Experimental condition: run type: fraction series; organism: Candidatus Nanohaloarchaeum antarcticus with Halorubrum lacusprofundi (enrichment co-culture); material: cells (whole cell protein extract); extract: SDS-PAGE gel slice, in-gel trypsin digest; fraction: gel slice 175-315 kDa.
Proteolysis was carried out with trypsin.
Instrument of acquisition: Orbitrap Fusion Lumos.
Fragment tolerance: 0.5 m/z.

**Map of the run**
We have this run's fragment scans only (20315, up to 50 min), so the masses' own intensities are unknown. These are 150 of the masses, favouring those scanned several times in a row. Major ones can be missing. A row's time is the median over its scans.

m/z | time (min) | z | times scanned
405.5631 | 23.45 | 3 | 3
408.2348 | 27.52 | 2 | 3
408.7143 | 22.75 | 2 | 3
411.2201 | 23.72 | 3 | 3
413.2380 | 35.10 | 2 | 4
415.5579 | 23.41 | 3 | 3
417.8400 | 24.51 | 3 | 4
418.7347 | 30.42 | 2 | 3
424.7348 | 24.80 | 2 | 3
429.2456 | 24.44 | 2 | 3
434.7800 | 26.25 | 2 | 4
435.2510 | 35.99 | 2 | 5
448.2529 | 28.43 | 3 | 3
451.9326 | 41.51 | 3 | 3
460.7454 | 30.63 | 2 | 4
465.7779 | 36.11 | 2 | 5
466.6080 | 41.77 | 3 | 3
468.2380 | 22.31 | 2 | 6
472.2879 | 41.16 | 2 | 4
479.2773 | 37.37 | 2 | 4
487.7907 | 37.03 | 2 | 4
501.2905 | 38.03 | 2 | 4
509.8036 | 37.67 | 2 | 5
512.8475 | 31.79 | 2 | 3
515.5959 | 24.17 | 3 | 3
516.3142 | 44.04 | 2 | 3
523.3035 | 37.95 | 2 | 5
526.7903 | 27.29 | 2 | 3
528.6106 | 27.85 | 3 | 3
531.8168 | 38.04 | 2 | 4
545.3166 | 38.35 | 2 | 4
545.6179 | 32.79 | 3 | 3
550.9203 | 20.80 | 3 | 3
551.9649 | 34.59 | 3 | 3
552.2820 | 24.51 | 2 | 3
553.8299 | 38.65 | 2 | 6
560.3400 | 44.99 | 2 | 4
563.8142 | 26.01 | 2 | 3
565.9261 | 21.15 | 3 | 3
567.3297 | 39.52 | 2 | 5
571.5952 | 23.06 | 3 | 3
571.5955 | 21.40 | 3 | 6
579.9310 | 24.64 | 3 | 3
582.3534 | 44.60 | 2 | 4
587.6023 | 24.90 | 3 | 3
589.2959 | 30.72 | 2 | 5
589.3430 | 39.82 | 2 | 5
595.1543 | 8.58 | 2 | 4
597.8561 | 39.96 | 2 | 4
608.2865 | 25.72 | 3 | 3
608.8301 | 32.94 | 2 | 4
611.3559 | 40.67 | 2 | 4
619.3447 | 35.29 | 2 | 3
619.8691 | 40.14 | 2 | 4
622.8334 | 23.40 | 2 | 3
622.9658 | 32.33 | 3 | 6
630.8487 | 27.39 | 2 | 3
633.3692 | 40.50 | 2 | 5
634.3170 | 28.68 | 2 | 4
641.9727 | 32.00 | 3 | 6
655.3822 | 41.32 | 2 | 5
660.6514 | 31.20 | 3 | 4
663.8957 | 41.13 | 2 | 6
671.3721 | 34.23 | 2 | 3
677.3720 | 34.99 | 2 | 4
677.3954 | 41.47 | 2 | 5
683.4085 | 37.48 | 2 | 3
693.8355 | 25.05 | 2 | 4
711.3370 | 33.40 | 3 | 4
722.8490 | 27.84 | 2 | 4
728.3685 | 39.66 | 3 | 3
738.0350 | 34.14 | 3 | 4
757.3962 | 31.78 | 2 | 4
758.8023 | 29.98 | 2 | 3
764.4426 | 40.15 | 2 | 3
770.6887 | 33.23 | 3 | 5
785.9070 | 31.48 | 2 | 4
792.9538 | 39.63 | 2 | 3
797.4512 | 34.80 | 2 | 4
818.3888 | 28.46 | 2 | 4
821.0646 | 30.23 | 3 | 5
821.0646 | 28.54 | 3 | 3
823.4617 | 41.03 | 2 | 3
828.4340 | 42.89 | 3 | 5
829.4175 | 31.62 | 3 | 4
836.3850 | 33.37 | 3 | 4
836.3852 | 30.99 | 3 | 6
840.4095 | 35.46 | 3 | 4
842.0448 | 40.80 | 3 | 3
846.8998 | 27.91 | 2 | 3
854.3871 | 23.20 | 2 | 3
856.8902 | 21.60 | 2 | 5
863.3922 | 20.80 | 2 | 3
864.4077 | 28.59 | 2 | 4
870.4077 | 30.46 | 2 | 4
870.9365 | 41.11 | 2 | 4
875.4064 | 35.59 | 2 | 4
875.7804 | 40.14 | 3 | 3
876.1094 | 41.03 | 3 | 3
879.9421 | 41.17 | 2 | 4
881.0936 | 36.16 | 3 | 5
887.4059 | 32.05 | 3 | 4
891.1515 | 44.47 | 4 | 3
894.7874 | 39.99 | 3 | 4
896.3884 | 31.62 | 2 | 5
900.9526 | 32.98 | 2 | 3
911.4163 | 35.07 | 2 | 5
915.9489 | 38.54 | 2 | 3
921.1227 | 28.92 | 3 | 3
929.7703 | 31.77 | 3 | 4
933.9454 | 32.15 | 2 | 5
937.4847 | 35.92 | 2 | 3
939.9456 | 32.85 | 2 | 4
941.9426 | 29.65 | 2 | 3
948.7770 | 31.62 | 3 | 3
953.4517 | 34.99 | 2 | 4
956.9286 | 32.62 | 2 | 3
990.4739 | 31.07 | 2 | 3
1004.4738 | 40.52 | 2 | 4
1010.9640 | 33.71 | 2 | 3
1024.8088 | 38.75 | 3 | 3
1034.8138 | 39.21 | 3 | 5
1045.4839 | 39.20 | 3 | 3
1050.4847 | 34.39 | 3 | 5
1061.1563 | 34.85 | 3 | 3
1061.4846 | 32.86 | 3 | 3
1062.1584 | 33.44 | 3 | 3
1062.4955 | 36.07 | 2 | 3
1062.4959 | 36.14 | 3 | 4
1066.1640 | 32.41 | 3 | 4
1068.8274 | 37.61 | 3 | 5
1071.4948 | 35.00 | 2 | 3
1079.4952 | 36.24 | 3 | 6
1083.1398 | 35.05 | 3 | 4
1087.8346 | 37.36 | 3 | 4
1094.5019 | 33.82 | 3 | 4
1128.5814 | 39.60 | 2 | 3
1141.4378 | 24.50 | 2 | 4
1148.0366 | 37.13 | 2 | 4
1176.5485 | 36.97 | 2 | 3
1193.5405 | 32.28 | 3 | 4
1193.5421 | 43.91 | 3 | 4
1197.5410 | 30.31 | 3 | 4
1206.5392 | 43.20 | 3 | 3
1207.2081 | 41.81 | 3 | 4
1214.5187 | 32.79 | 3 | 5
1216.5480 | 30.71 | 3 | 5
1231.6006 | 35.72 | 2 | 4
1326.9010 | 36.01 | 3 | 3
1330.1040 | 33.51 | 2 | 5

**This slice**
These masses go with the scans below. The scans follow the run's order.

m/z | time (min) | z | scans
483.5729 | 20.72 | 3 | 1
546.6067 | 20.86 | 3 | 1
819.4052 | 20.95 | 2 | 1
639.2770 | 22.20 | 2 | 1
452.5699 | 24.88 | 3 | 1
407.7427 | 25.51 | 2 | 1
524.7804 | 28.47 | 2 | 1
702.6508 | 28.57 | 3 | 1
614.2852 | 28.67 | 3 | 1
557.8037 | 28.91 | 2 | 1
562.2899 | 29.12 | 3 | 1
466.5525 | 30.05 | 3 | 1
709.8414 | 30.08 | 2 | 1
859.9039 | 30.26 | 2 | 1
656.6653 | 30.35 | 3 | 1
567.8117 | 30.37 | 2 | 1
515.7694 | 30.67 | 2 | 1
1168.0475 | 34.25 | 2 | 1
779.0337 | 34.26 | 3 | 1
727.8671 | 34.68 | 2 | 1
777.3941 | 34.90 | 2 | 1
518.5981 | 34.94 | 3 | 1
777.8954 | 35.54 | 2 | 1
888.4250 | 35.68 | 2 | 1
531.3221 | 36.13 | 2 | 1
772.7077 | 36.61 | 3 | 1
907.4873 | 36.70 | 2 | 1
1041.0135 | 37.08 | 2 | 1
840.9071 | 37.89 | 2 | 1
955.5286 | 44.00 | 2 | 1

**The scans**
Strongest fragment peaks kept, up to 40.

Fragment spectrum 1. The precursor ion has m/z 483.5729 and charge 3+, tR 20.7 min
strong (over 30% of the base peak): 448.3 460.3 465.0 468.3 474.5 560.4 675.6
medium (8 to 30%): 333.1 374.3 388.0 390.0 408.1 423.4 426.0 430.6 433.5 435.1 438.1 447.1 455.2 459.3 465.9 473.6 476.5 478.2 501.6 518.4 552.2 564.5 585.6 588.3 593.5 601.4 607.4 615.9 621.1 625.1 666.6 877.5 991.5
Potential peptides:
1. VTEKNC[Carbamidomethyl]EQLAEK (prob. 95%)
Identified fragments:
675.6 → y11^2
460.3 → y4
560.4 → y9^2
991.5 → y8
625.1 → y10^2
588.3 → y5
877.5 → y7

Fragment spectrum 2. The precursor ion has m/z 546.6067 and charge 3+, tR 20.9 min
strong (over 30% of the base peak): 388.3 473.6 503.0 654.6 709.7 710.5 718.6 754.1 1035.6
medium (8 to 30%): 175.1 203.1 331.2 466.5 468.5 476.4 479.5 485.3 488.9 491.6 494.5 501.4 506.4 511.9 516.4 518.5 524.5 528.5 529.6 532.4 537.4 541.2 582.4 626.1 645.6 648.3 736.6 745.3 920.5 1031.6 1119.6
Potential peptides:
1. MAQGSKPGEGGHLPGSK (prob. 99%)
Identified fragments:
654.6 → y14^2
754.1 → y16^2
1035.6 → y11
718.6 → y15^2
388.3 → y4 or b4
503.0 → y16^3
518.5 → y11^2
479.5 → y15^3
175.1 → a2
626.1 → y13^2 or b13^2
645.6 → y14-H2O^2
1119.6 → b12-H2O
501.4 → y5
203.1 → b2
582.4 → y12^2
331.2 → b3

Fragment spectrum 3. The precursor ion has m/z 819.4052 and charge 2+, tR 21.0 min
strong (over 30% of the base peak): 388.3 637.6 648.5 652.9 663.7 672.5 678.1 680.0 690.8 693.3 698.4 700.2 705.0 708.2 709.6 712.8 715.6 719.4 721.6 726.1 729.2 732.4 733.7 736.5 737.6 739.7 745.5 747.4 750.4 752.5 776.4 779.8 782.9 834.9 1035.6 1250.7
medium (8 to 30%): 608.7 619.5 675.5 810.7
Potential peptides:
1. MAQGSKPGEGGHLPGSK (prob. 90%)
Identified fragments:
1250.7 → y13
1035.6 → y11
752.5 → y8
388.3 → y4 or b4
810.7 → prec-H2O^2

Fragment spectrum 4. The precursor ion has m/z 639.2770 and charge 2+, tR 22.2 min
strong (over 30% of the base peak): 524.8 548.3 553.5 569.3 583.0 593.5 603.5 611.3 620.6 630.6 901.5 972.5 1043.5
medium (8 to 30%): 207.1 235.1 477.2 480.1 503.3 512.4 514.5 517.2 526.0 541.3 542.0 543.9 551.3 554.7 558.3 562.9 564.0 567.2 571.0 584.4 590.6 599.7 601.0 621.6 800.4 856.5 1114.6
Potential peptides:
1. YAAATC[Carbamidomethyl]YNSEK (prob. 99%)
Identified fragments:
1043.5 → y9
901.5 → y7
972.5 → y8
630.6 → prec-H2O^2
800.4 → y6
1114.6 → y10
235.1 → b2
477.2 → y4
207.1 → a2

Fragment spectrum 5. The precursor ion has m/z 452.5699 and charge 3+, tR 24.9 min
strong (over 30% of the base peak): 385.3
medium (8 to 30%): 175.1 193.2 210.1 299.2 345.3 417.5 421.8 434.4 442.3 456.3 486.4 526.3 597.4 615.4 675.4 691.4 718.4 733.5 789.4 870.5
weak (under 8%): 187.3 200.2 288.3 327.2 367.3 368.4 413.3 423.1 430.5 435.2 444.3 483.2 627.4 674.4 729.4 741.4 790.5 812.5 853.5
Potential peptides:
1. AKYYTNETPLR (prob. 99%)
Identified fragments:
385.3 → y3
486.4 → y4
193.2 → y3^2
615.4 → y5
175.1 → y1
299.2 → y5-H2O^2
870.5 → b7
526.3 → b4
597.4 → y5-H2O
345.3 → b3-H2O
741.4 → b6
812.5 → y7-H2O
200.2 → b2
627.4 → b5
729.4 → y6
853.5 → b7-NH3
288.3 → y2
367.3 → y3-H2O

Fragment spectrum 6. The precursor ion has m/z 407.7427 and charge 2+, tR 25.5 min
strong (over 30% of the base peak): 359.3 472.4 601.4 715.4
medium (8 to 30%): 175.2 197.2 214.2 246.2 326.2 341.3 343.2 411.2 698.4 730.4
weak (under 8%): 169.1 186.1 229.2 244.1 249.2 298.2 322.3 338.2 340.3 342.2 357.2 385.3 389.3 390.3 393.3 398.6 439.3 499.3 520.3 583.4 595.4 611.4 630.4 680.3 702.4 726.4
Potential peptides:
1. VNELIAR (prob. 99%)
Identified fragments:
715.4 → y6
601.4 → y5
472.4 → y4
359.3 → y3
698.4 → y6-NH3
246.2 → y2
214.2 → b2
175.2 → y1
197.2 → b2-NH3
326.2 → b3-NH3
341.3 → y3-H2O
343.2 → b3
583.4 → y5-H2O
229.2 → y2-NH3
186.1 → a2
439.3 → b4-NH3

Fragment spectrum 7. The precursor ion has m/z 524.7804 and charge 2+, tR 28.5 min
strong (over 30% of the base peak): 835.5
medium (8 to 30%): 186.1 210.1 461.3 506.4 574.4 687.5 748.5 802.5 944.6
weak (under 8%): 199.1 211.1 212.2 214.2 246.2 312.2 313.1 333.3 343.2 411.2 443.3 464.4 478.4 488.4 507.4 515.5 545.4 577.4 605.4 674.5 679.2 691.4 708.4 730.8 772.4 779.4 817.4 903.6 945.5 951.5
Potential peptides:
1. NVSGNLAFAR (prob. 99%)
Identified fragments:
835.5 → y8
186.1 → a2
748.5 → y7
214.2 → b2
674.5 → y6-NH3
464.4 → y4
817.4 → y8-H2O
691.4 → y6
577.4 → y5
246.2 → y2

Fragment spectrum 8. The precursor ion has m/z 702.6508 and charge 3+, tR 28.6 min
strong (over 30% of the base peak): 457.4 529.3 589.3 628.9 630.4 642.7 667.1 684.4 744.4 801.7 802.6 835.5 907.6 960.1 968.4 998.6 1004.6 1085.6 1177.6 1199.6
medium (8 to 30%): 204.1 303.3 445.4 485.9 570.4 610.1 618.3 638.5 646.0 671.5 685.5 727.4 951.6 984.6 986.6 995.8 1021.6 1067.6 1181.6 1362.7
Potential peptides:
1. VAYFHGC[Carbamidomethyl]YSNYNTPEVGK (prob. 99%)
Identified fragments:
529.3 → y5
1199.6 → b10
744.4 → y7
630.4 → y6
907.6 → y8
968.4 → y16^2
835.5 → b7
998.6 → b8
1085.6 → b9
727.4 → y7-NH3
1021.6 → y9
1181.6 → b10-H2O
646.0 → y16^3
1067.6 → b9-H2O
1362.7 → b11
303.3 → y3
618.3 → b5
204.1 → y2

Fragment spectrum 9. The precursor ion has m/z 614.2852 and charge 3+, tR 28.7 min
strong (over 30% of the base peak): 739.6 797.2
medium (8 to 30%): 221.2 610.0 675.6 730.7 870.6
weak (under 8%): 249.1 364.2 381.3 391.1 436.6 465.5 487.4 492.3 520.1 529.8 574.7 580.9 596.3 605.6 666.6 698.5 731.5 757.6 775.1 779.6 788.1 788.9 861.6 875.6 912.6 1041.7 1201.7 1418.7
Potential peptides:
1. TFDQMC[Carbamidomethyl]ETIAQGGARR (prob. 90%)
Identified fragments:
797.2 → y14^2
739.6 → y13^2
675.6 → y12^2
610.0 → y11^2
221.2 → a2
730.7 → y13-H2O^2
870.6 → y15^2
788.1 → y14-H2O^2
529.8 → y10^2
465.5 → y9^2
249.1 → b2
698.5 → y7-NH3
364.2 → b3
492.3 → b4

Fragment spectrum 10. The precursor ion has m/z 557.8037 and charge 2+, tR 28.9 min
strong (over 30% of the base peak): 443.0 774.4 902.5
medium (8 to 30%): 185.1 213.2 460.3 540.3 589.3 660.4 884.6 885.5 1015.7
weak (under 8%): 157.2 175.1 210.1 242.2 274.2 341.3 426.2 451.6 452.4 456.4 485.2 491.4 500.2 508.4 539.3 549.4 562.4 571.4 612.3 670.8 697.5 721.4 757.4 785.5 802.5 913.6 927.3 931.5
Potential peptides: unknown

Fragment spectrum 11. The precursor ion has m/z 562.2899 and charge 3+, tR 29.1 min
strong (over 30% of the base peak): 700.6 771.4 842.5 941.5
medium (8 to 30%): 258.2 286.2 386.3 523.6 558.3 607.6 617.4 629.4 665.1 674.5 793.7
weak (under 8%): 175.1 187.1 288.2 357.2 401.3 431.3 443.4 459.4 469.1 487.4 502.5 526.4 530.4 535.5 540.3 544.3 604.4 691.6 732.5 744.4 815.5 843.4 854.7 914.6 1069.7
Potential peptides:
1. VWADSGKVAPGWANAR (prob. 99%)
Identified fragments:
700.6 → y14^2
771.4 → y7
842.5 → y8
941.5 → y9
793.7 → y15^2
607.6 → y12^2
665.1 → y13^2
286.2 → b2
386.3 → y7^2
258.2 → a2
674.5 → y6
617.4 → y5
431.3 → y4
535.5 → y10^2
914.6 → b9
1069.7 → y10
691.6 → y14-H2O^2
175.1 → y1
357.2 → b3
744.4 → b7

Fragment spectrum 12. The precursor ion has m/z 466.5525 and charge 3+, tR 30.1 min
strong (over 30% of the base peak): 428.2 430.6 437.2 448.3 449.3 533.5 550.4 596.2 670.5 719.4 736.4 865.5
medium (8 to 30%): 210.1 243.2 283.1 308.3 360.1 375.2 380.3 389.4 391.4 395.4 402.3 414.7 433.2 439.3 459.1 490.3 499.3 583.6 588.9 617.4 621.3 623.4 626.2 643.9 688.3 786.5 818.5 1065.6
Potential peptides:
1. FGQSLEDALGHSH (prob. 99%)
Identified fragments:
437.2 → y4
736.4 → y7
865.5 → y8
550.4 → y5
533.5 → y10^2
1065.6 → y10
621.3 → y6
380.3 → y3
389.4 → b7^2
402.3 → b4-H2O
433.2 → y8^2
626.2 → y12^2
243.2 → y2

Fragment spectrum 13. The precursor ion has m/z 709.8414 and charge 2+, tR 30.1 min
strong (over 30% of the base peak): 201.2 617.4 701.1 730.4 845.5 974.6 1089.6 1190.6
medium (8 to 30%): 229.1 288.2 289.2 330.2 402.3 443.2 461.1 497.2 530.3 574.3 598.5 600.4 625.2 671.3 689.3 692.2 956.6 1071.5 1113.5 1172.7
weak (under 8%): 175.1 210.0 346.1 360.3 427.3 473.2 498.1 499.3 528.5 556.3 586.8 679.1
Potential peptides:
1. DLTDEDISQLNR (prob. 99%)
Identified fragments:
1089.6 → y9
1190.6 → y10
617.4 → y5
845.5 → y7
701.1 → prec-H2O^2
974.6 → y8
730.4 → y6
201.2 → a2
229.1 → b2
1113.5 → b10-NH3
530.3 → y4
289.2 → y2
402.3 → y3
1172.7 → y10-H2O
689.3 → b6
671.3 → b6-H2O
956.6 → y8-H2O
330.2 → b3
600.4 → y5-NH3
574.3 → b5
1071.5 → y9-H2O
586.8 → y10-H2O^2
556.3 → b5-H2O
175.1 → y1
427.3 → b4-H2O

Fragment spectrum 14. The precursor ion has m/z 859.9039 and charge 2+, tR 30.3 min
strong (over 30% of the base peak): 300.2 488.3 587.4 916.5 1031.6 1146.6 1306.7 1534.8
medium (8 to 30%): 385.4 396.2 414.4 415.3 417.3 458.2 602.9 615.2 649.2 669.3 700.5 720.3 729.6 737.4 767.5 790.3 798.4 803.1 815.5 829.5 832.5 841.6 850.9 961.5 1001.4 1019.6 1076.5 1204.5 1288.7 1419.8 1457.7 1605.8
Potential peptides:
1. IADLC[Carbamidomethyl]DDSELVAQNR (prob. 99%)
Identified fragments:
1306.7 → y11
1146.6 → y10
916.5 → y8
488.3 → y4
1031.6 → y9
300.2 → b3
587.4 → y5
1534.8 → y13
700.5 → y6
1419.8 → y12
829.5 → y7
415.3 → y7^2
417.3 → y3
1288.7 → y11-H2O
385.4 → a4
850.9 → prec-H2O^2
1019.6 → b9
1001.4 → b9-H2O
1605.8 → y14

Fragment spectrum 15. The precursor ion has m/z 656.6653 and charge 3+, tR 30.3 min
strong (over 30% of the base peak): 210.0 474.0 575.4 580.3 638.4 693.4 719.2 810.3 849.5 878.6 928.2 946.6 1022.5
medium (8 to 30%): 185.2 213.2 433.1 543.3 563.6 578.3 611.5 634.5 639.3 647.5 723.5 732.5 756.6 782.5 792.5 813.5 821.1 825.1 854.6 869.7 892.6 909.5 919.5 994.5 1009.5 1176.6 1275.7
Potential peptides: none found

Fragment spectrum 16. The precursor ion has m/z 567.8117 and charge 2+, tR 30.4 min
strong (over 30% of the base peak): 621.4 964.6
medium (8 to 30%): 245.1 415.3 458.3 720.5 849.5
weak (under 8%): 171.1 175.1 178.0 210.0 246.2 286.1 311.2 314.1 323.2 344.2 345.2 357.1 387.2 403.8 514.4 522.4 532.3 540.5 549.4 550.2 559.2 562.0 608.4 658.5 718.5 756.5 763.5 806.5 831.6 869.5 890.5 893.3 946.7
Potential peptides:
1. AVDEVYIVAR (prob. 99%)
Identified fragments:
964.6 → y8
621.4 → y5
720.5 → y6
849.5 → y7
415.3 → b4
458.3 → y4
171.1 → b2
286.1 → b3
311.2 → y5^2
831.6 → y7-H2O
514.4 → b5
175.1 → y1
532.3 → y9^2
387.2 → a4
246.2 → y2

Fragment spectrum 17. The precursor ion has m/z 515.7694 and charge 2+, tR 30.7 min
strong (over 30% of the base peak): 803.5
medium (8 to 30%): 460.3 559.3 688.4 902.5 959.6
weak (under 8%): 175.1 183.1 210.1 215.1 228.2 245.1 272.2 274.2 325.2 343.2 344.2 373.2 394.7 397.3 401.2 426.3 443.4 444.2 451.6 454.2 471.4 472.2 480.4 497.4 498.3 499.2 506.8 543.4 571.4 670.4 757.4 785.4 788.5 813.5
Potential peptides:
1. AGVDEVWVR (prob. 99%)
Identified fragments:
803.5 → y6
688.4 → y5
559.3 → y4
460.3 → y3
959.6 → y8
902.5 → y7
785.4 → y6-H2O
343.2 → b4
175.1 → y1
472.2 → b5
274.2 → y2
228.2 → b3
506.8 → prec-H2O^2
454.2 → b5-H2O
670.4 → y5-H2O
757.4 → b7

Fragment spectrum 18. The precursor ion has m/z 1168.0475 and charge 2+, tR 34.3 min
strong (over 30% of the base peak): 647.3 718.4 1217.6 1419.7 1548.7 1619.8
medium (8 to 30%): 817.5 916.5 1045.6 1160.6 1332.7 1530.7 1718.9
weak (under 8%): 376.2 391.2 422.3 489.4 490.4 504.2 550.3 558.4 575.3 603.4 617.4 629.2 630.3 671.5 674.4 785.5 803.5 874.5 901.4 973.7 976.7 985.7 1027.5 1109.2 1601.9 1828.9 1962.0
Potential peptides:
1. ILFDQVAESDGDEVVAPGASC[Carbamidomethyl]R (prob. 99%)
Identified fragments:
647.3 → y6
1619.8 → y16
718.4 → y7
1419.7 → y14
1548.7 → y15
1217.6 → y12
817.5 → y8
1718.9 → y17
916.5 → y9 or b8
1332.7 → y13
1045.6 → y10
1530.7 → y15-H2O
1160.6 → y11
629.2 → y6-H2O
1601.9 → y16-H2O
550.3 → y5
422.3 → y3
617.4 → b5
1962.0 → y19
1828.9 → y18-H2O
1027.5 → y10-H2O
985.7 → b9-H2O
489.4 → b4

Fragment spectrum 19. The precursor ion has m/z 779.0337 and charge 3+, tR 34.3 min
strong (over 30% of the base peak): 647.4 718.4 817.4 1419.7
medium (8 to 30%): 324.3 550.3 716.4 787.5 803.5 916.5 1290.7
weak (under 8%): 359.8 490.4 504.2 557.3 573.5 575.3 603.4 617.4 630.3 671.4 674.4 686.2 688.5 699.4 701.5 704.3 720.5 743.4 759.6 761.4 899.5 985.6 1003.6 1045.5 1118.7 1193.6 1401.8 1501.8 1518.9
The same neutral mass as scan 18, in a different charge state and at about the same time. The peaks in common include scan 18's b5, y5, y6, y7, y8 and y10.
Potential peptides:
1. ILFDQVAESDGDEVVAPGASC[Carbamidomethyl]R (prob. 99%)
Identified fragments:
647.4 → y6
817.4 → y8
718.4 → y7
1419.7 → y14 or b13
324.3 → y6^2
916.5 → y9 or b8
1290.7 → b12
716.4 → b6
550.3 → y5
787.5 → b7
630.3 → y6-NH3
359.8 → y7^2
617.4 → b5
1518.9 → b14
688.5 → a6
985.6 → b9-H2O
1118.7 → b10
1003.6 → b9
1045.5 → y10
699.4 → b6-NH3

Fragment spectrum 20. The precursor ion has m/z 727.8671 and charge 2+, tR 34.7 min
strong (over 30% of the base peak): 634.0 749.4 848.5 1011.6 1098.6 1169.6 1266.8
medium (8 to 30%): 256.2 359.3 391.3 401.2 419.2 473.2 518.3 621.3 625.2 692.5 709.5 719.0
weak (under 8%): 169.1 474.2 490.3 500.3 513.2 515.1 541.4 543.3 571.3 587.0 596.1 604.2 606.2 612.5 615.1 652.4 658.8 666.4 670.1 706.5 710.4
Potential peptides:
1. STPASYVGAFDAIR (prob. 99%)
Identified fragments:
749.4 → y7
1098.6 → y10
848.5 → y8
634.0 → y12^2
1011.6 → y9
1266.8 → y12
1169.6 → y11
692.5 → y6
625.2 → y12-H2O^2
621.3 → y5
359.3 → y3
719.0 → prec-H2O^2
706.5 → b7

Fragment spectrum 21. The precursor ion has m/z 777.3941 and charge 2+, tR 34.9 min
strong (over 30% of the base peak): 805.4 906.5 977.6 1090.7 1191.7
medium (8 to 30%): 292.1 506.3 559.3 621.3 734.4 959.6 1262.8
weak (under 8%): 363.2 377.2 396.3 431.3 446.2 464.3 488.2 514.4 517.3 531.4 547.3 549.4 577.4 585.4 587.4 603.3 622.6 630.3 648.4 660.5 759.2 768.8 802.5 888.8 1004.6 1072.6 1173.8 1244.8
Potential peptides:
1. GAYATLATALDETTR (prob. 99%)
Identified fragments:
977.6 → y9
906.5 → y8
1090.7 → y10
1191.7 → y11
805.4 → y7
734.4 → y6
1262.8 → y12
621.3 → y5
559.3 → b6-H2O
959.6 → y9-H2O
292.1 → b3
506.3 → y4
1072.6 → y10-H2O
446.2 → b5-H2O
630.3 → b7-H2O
1173.8 → y11-H2O
363.2 → b4
377.2 → y3
464.3 → b5
1244.8 → y12-H2O
648.4 → b7
488.2 → y4-H2O
549.4 → a6
577.4 → b6
603.3 → y5-H2O
587.4 → y11-H2O^2
802.5 → b9-H2O

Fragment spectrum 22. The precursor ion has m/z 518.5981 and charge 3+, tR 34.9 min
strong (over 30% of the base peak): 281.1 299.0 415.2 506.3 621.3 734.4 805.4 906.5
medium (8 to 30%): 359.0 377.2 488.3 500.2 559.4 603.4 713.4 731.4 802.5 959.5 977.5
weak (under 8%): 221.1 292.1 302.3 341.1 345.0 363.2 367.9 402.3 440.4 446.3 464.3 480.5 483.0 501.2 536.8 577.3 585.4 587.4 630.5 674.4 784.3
Same neutral mass as scan 21, in a different charge state and at about the same time. Shared peaks include that scan's b6, y3, y4, y5, y6, y7, y8 and y9.
Potential peptides:
1. GAYATLATALDETTR (prob. 99%)
Identified fragments:
621.3 → y5
734.4 → y6
906.5 → y8
805.4 → y7
506.3 → y4
977.5 → y9
377.2 → y3
603.4 → y5-H2O
731.4 → b8-H2O
959.5 → y9-H2O
802.5 → b9-H2O
713.4 → y13^2
488.3 → y4-H2O
559.4 → b6-H2O
367.9 → y6^2
446.3 → b5-H2O
292.1 → b3
480.5 → y9-H2O^2
464.3 → b5
587.4 → y11-H2O^2
577.3 → b6
536.8 → y10-H2O^2
363.2 → b4

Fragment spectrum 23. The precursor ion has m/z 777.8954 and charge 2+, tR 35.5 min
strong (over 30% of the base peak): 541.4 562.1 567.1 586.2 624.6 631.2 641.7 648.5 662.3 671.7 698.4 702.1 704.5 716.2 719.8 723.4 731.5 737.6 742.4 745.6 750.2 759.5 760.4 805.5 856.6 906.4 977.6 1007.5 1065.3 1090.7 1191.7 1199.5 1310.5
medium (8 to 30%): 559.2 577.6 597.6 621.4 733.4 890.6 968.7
Potential peptides:
1. GAYATLATALDETTR at M+1 (prob. 90%)
Identified fragments:
977.6 → y9
1090.7 → y10
906.4 → y8
1191.7 → y11
648.5 → b7
805.5 → y7
621.4 → y5
577.6 → b6
559.2 → b6-H2O

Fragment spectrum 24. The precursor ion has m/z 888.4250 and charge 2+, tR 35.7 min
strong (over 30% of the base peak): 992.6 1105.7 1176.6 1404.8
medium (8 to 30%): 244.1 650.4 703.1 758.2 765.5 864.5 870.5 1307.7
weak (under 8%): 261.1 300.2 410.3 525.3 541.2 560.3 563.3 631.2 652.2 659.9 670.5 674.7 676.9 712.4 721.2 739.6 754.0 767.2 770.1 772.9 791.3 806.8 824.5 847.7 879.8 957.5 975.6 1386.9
Potential peptides:
1. GADQPMALQVDSLMGSR (prob. 99%)
Identified fragments:
1404.8 → y13
1105.7 → y10
992.6 → y9
1176.6 → y11
864.5 → y8
1307.7 → y12
703.1 → y13^2
650.4 → y6
765.5 → y7
244.1 → b3
758.2 → y14-H2O^2
975.6 → y9-NH3
1386.9 → y13-H2O
767.2 → y14^2
824.5 → y15^2
563.3 → y5

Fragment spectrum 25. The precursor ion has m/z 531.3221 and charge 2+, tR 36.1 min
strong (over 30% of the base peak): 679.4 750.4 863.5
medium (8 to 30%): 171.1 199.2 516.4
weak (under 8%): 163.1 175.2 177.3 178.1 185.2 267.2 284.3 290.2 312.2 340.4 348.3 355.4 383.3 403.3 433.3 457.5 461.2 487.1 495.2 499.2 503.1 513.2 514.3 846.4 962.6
Potential peptides:
1. VVLAYLIDR (prob. 99%)
Identified fragments:
863.5 → y7
750.4 → y6
679.4 → y5
171.1 → a2
199.2 → b2
516.4 → y4
962.6 → y8
312.2 → b3
403.3 → y3
175.2 → y1
383.3 → b4
290.2 → y2

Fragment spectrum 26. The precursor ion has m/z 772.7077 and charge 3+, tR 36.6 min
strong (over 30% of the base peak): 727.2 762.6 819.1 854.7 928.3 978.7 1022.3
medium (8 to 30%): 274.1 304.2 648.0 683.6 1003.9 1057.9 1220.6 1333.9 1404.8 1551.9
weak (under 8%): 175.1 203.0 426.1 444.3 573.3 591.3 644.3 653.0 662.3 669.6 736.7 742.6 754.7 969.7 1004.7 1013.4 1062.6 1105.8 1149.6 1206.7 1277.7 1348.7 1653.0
Potential peptides:
1. SDASTFALASAATEYAALRDER (prob. 99%)
Identified fragments:
854.7 → y16^2
928.3 → y17^2
819.1 → y15^2
762.6 → y14^2
978.7 → y18^2
1022.3 → y19^2
727.2 → y13^2
304.2 → y2
1057.9 → y20^2
683.6 → y12^2
274.1 → b3
648.0 → y11^2
203.0 → b2
444.3 → b5-H2O
591.3 → b6-H2O
969.7 → y18-H2O^2
653.0 → y18^3
1348.7 → y12-NH3
1062.6 → b21-H2O^2
1277.7 → y11-NH3

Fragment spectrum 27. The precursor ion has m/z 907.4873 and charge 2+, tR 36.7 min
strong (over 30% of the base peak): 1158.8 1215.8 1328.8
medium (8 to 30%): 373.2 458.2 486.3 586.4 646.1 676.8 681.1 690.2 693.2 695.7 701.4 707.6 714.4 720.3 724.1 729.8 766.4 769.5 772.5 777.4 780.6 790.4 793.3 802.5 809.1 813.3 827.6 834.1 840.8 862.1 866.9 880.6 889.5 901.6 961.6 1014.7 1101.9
Potential peptides:
1. AGDEIIGGSIVTDGAALVR (prob. 99%)
Identified fragments:
1215.8 → y13
1328.8 → y14
1158.8 → y12
901.6 → y9
586.4 → y6
802.5 → y8
458.2 → a5 or y4
373.2 → b4
486.3 → b5
1014.7 → y10
701.4 → y7
772.5 → a9

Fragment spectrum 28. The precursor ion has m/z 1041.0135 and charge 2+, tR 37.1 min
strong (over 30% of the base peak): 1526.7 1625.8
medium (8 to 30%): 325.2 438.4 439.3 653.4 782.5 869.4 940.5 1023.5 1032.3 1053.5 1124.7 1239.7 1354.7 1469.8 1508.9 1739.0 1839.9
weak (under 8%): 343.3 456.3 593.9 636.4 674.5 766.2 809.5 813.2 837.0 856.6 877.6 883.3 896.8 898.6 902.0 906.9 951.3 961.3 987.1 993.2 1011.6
Potential peptides:
1. QLTLVGDDDALASEPFYAR (prob. 99%)
Identified fragments:
1526.7 → y14
1625.8 → y15
653.4 → y5
940.5 → y8
1124.7 → y10
1239.7 → y11
869.4 → y7
1839.9 → y17
1354.7 → y12
1053.5 → y9
1739.0 → y16
1032.3 → prec-H2O^2
1469.8 → y13
439.3 → b4-NH3
325.2 → b3-H2O
782.5 → y6
438.4 → b4-H2O
343.3 → b3
456.3 → b4
1011.6 → b10-NH3
636.4 → y5-NH3

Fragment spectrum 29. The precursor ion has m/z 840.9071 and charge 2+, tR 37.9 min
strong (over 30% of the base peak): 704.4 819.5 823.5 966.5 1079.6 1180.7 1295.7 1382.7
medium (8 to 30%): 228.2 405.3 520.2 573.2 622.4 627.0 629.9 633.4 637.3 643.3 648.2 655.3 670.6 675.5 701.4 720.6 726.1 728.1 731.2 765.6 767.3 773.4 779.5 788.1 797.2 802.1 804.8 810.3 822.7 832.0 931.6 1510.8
Potential peptides:
1. GLGASDTLFDALDETR (prob. 99%)
Identified fragments:
966.5 → y8
819.5 → y7
1382.7 → y12
1079.6 → y9
704.4 → y6
1180.7 → y10
1295.7 → y11
633.4 → y5
520.2 → y4
1510.8 → y14
405.3 → y3
228.2 → b3
832.0 → prec-H2O^2

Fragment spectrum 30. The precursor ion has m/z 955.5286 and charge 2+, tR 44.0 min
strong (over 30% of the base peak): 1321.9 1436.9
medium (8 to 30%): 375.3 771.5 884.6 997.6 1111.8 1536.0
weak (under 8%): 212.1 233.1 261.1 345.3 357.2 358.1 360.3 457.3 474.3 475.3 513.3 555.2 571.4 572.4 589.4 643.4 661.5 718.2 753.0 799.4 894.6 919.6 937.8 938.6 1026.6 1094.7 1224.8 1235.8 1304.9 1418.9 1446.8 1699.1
Potential peptides:
1. NPYVDPLNLLQANLLGR (prob. 99%)
Identified fragments:
1321.9 → y12
1436.9 → y13
1536.0 → y14
375.3 → b3
1111.8 → y10
884.6 → y8
771.5 → y7
997.6 → y9
358.1 → b3-NH3
589.4 → b5
1224.8 → y11
1699.1 → y15
643.4 → y6
1418.9 → y13-H2O
357.2 → b3-H2O
1304.9 → y12-NH3
212.1 → b2
474.3 → b4
661.5 → y12^2
457.3 → b4-NH3
1094.7 → y10-NH3
571.4 → b5-H2O
1026.6 → b9
345.3 → y3

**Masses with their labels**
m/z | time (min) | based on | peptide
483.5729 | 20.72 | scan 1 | VTEKNC[Carbamidomethyl]EQLAEK
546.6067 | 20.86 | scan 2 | MAQGSKPGEGGHLPGSK
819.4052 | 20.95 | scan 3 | MAQGSKPGEGGHLPGSK
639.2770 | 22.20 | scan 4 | YAAATC[Carbamidomethyl]YNSEK
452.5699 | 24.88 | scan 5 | AKYYTNETPLR
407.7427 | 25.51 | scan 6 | VNELIAR
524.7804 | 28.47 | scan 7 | NVSGNLAFAR
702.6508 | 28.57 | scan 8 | VAYFHGC[Carbamidomethyl]YSNYNTPEVGK
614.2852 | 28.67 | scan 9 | TFDQMC[Carbamidomethyl]ETIAQGGARR
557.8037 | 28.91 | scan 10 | unassigned
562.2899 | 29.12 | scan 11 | VWADSGKVAPGWANAR
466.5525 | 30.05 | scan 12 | FGQSLEDALGHSH
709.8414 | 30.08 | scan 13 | DLTDEDISQLNR
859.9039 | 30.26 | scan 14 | IADLC[Carbamidomethyl]DDSELVAQNR
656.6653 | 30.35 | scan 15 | unassigned
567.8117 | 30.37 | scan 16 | AVDEVYIVAR
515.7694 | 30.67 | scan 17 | AGVDEVWVR
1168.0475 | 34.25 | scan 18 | ILFDQVAESDGDEVVAPGASC[Carbamidomethyl]R
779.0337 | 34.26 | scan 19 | ILFDQVAESDGDEVVAPGASC[Carbamidomethyl]R
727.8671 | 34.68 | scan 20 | STPASYVGAFDAIR
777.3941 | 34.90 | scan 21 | GAYATLATALDETTR
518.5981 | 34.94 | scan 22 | GAYATLATALDETTR
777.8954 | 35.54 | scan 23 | GAYATLATALDETTR at M+1
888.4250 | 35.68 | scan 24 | GADQPMALQVDSLMGSR
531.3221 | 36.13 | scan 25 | VVLAYLIDR
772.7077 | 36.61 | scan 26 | SDASTFALASAATEYAALRDER
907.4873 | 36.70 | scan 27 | AGDEIIGGSIVTDGAALVR
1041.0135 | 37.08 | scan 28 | QLTLVGDDDALASEPFYAR
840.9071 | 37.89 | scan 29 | GLGASDTLFDALDETR
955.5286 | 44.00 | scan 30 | NPYVDPLNLLQANLLGR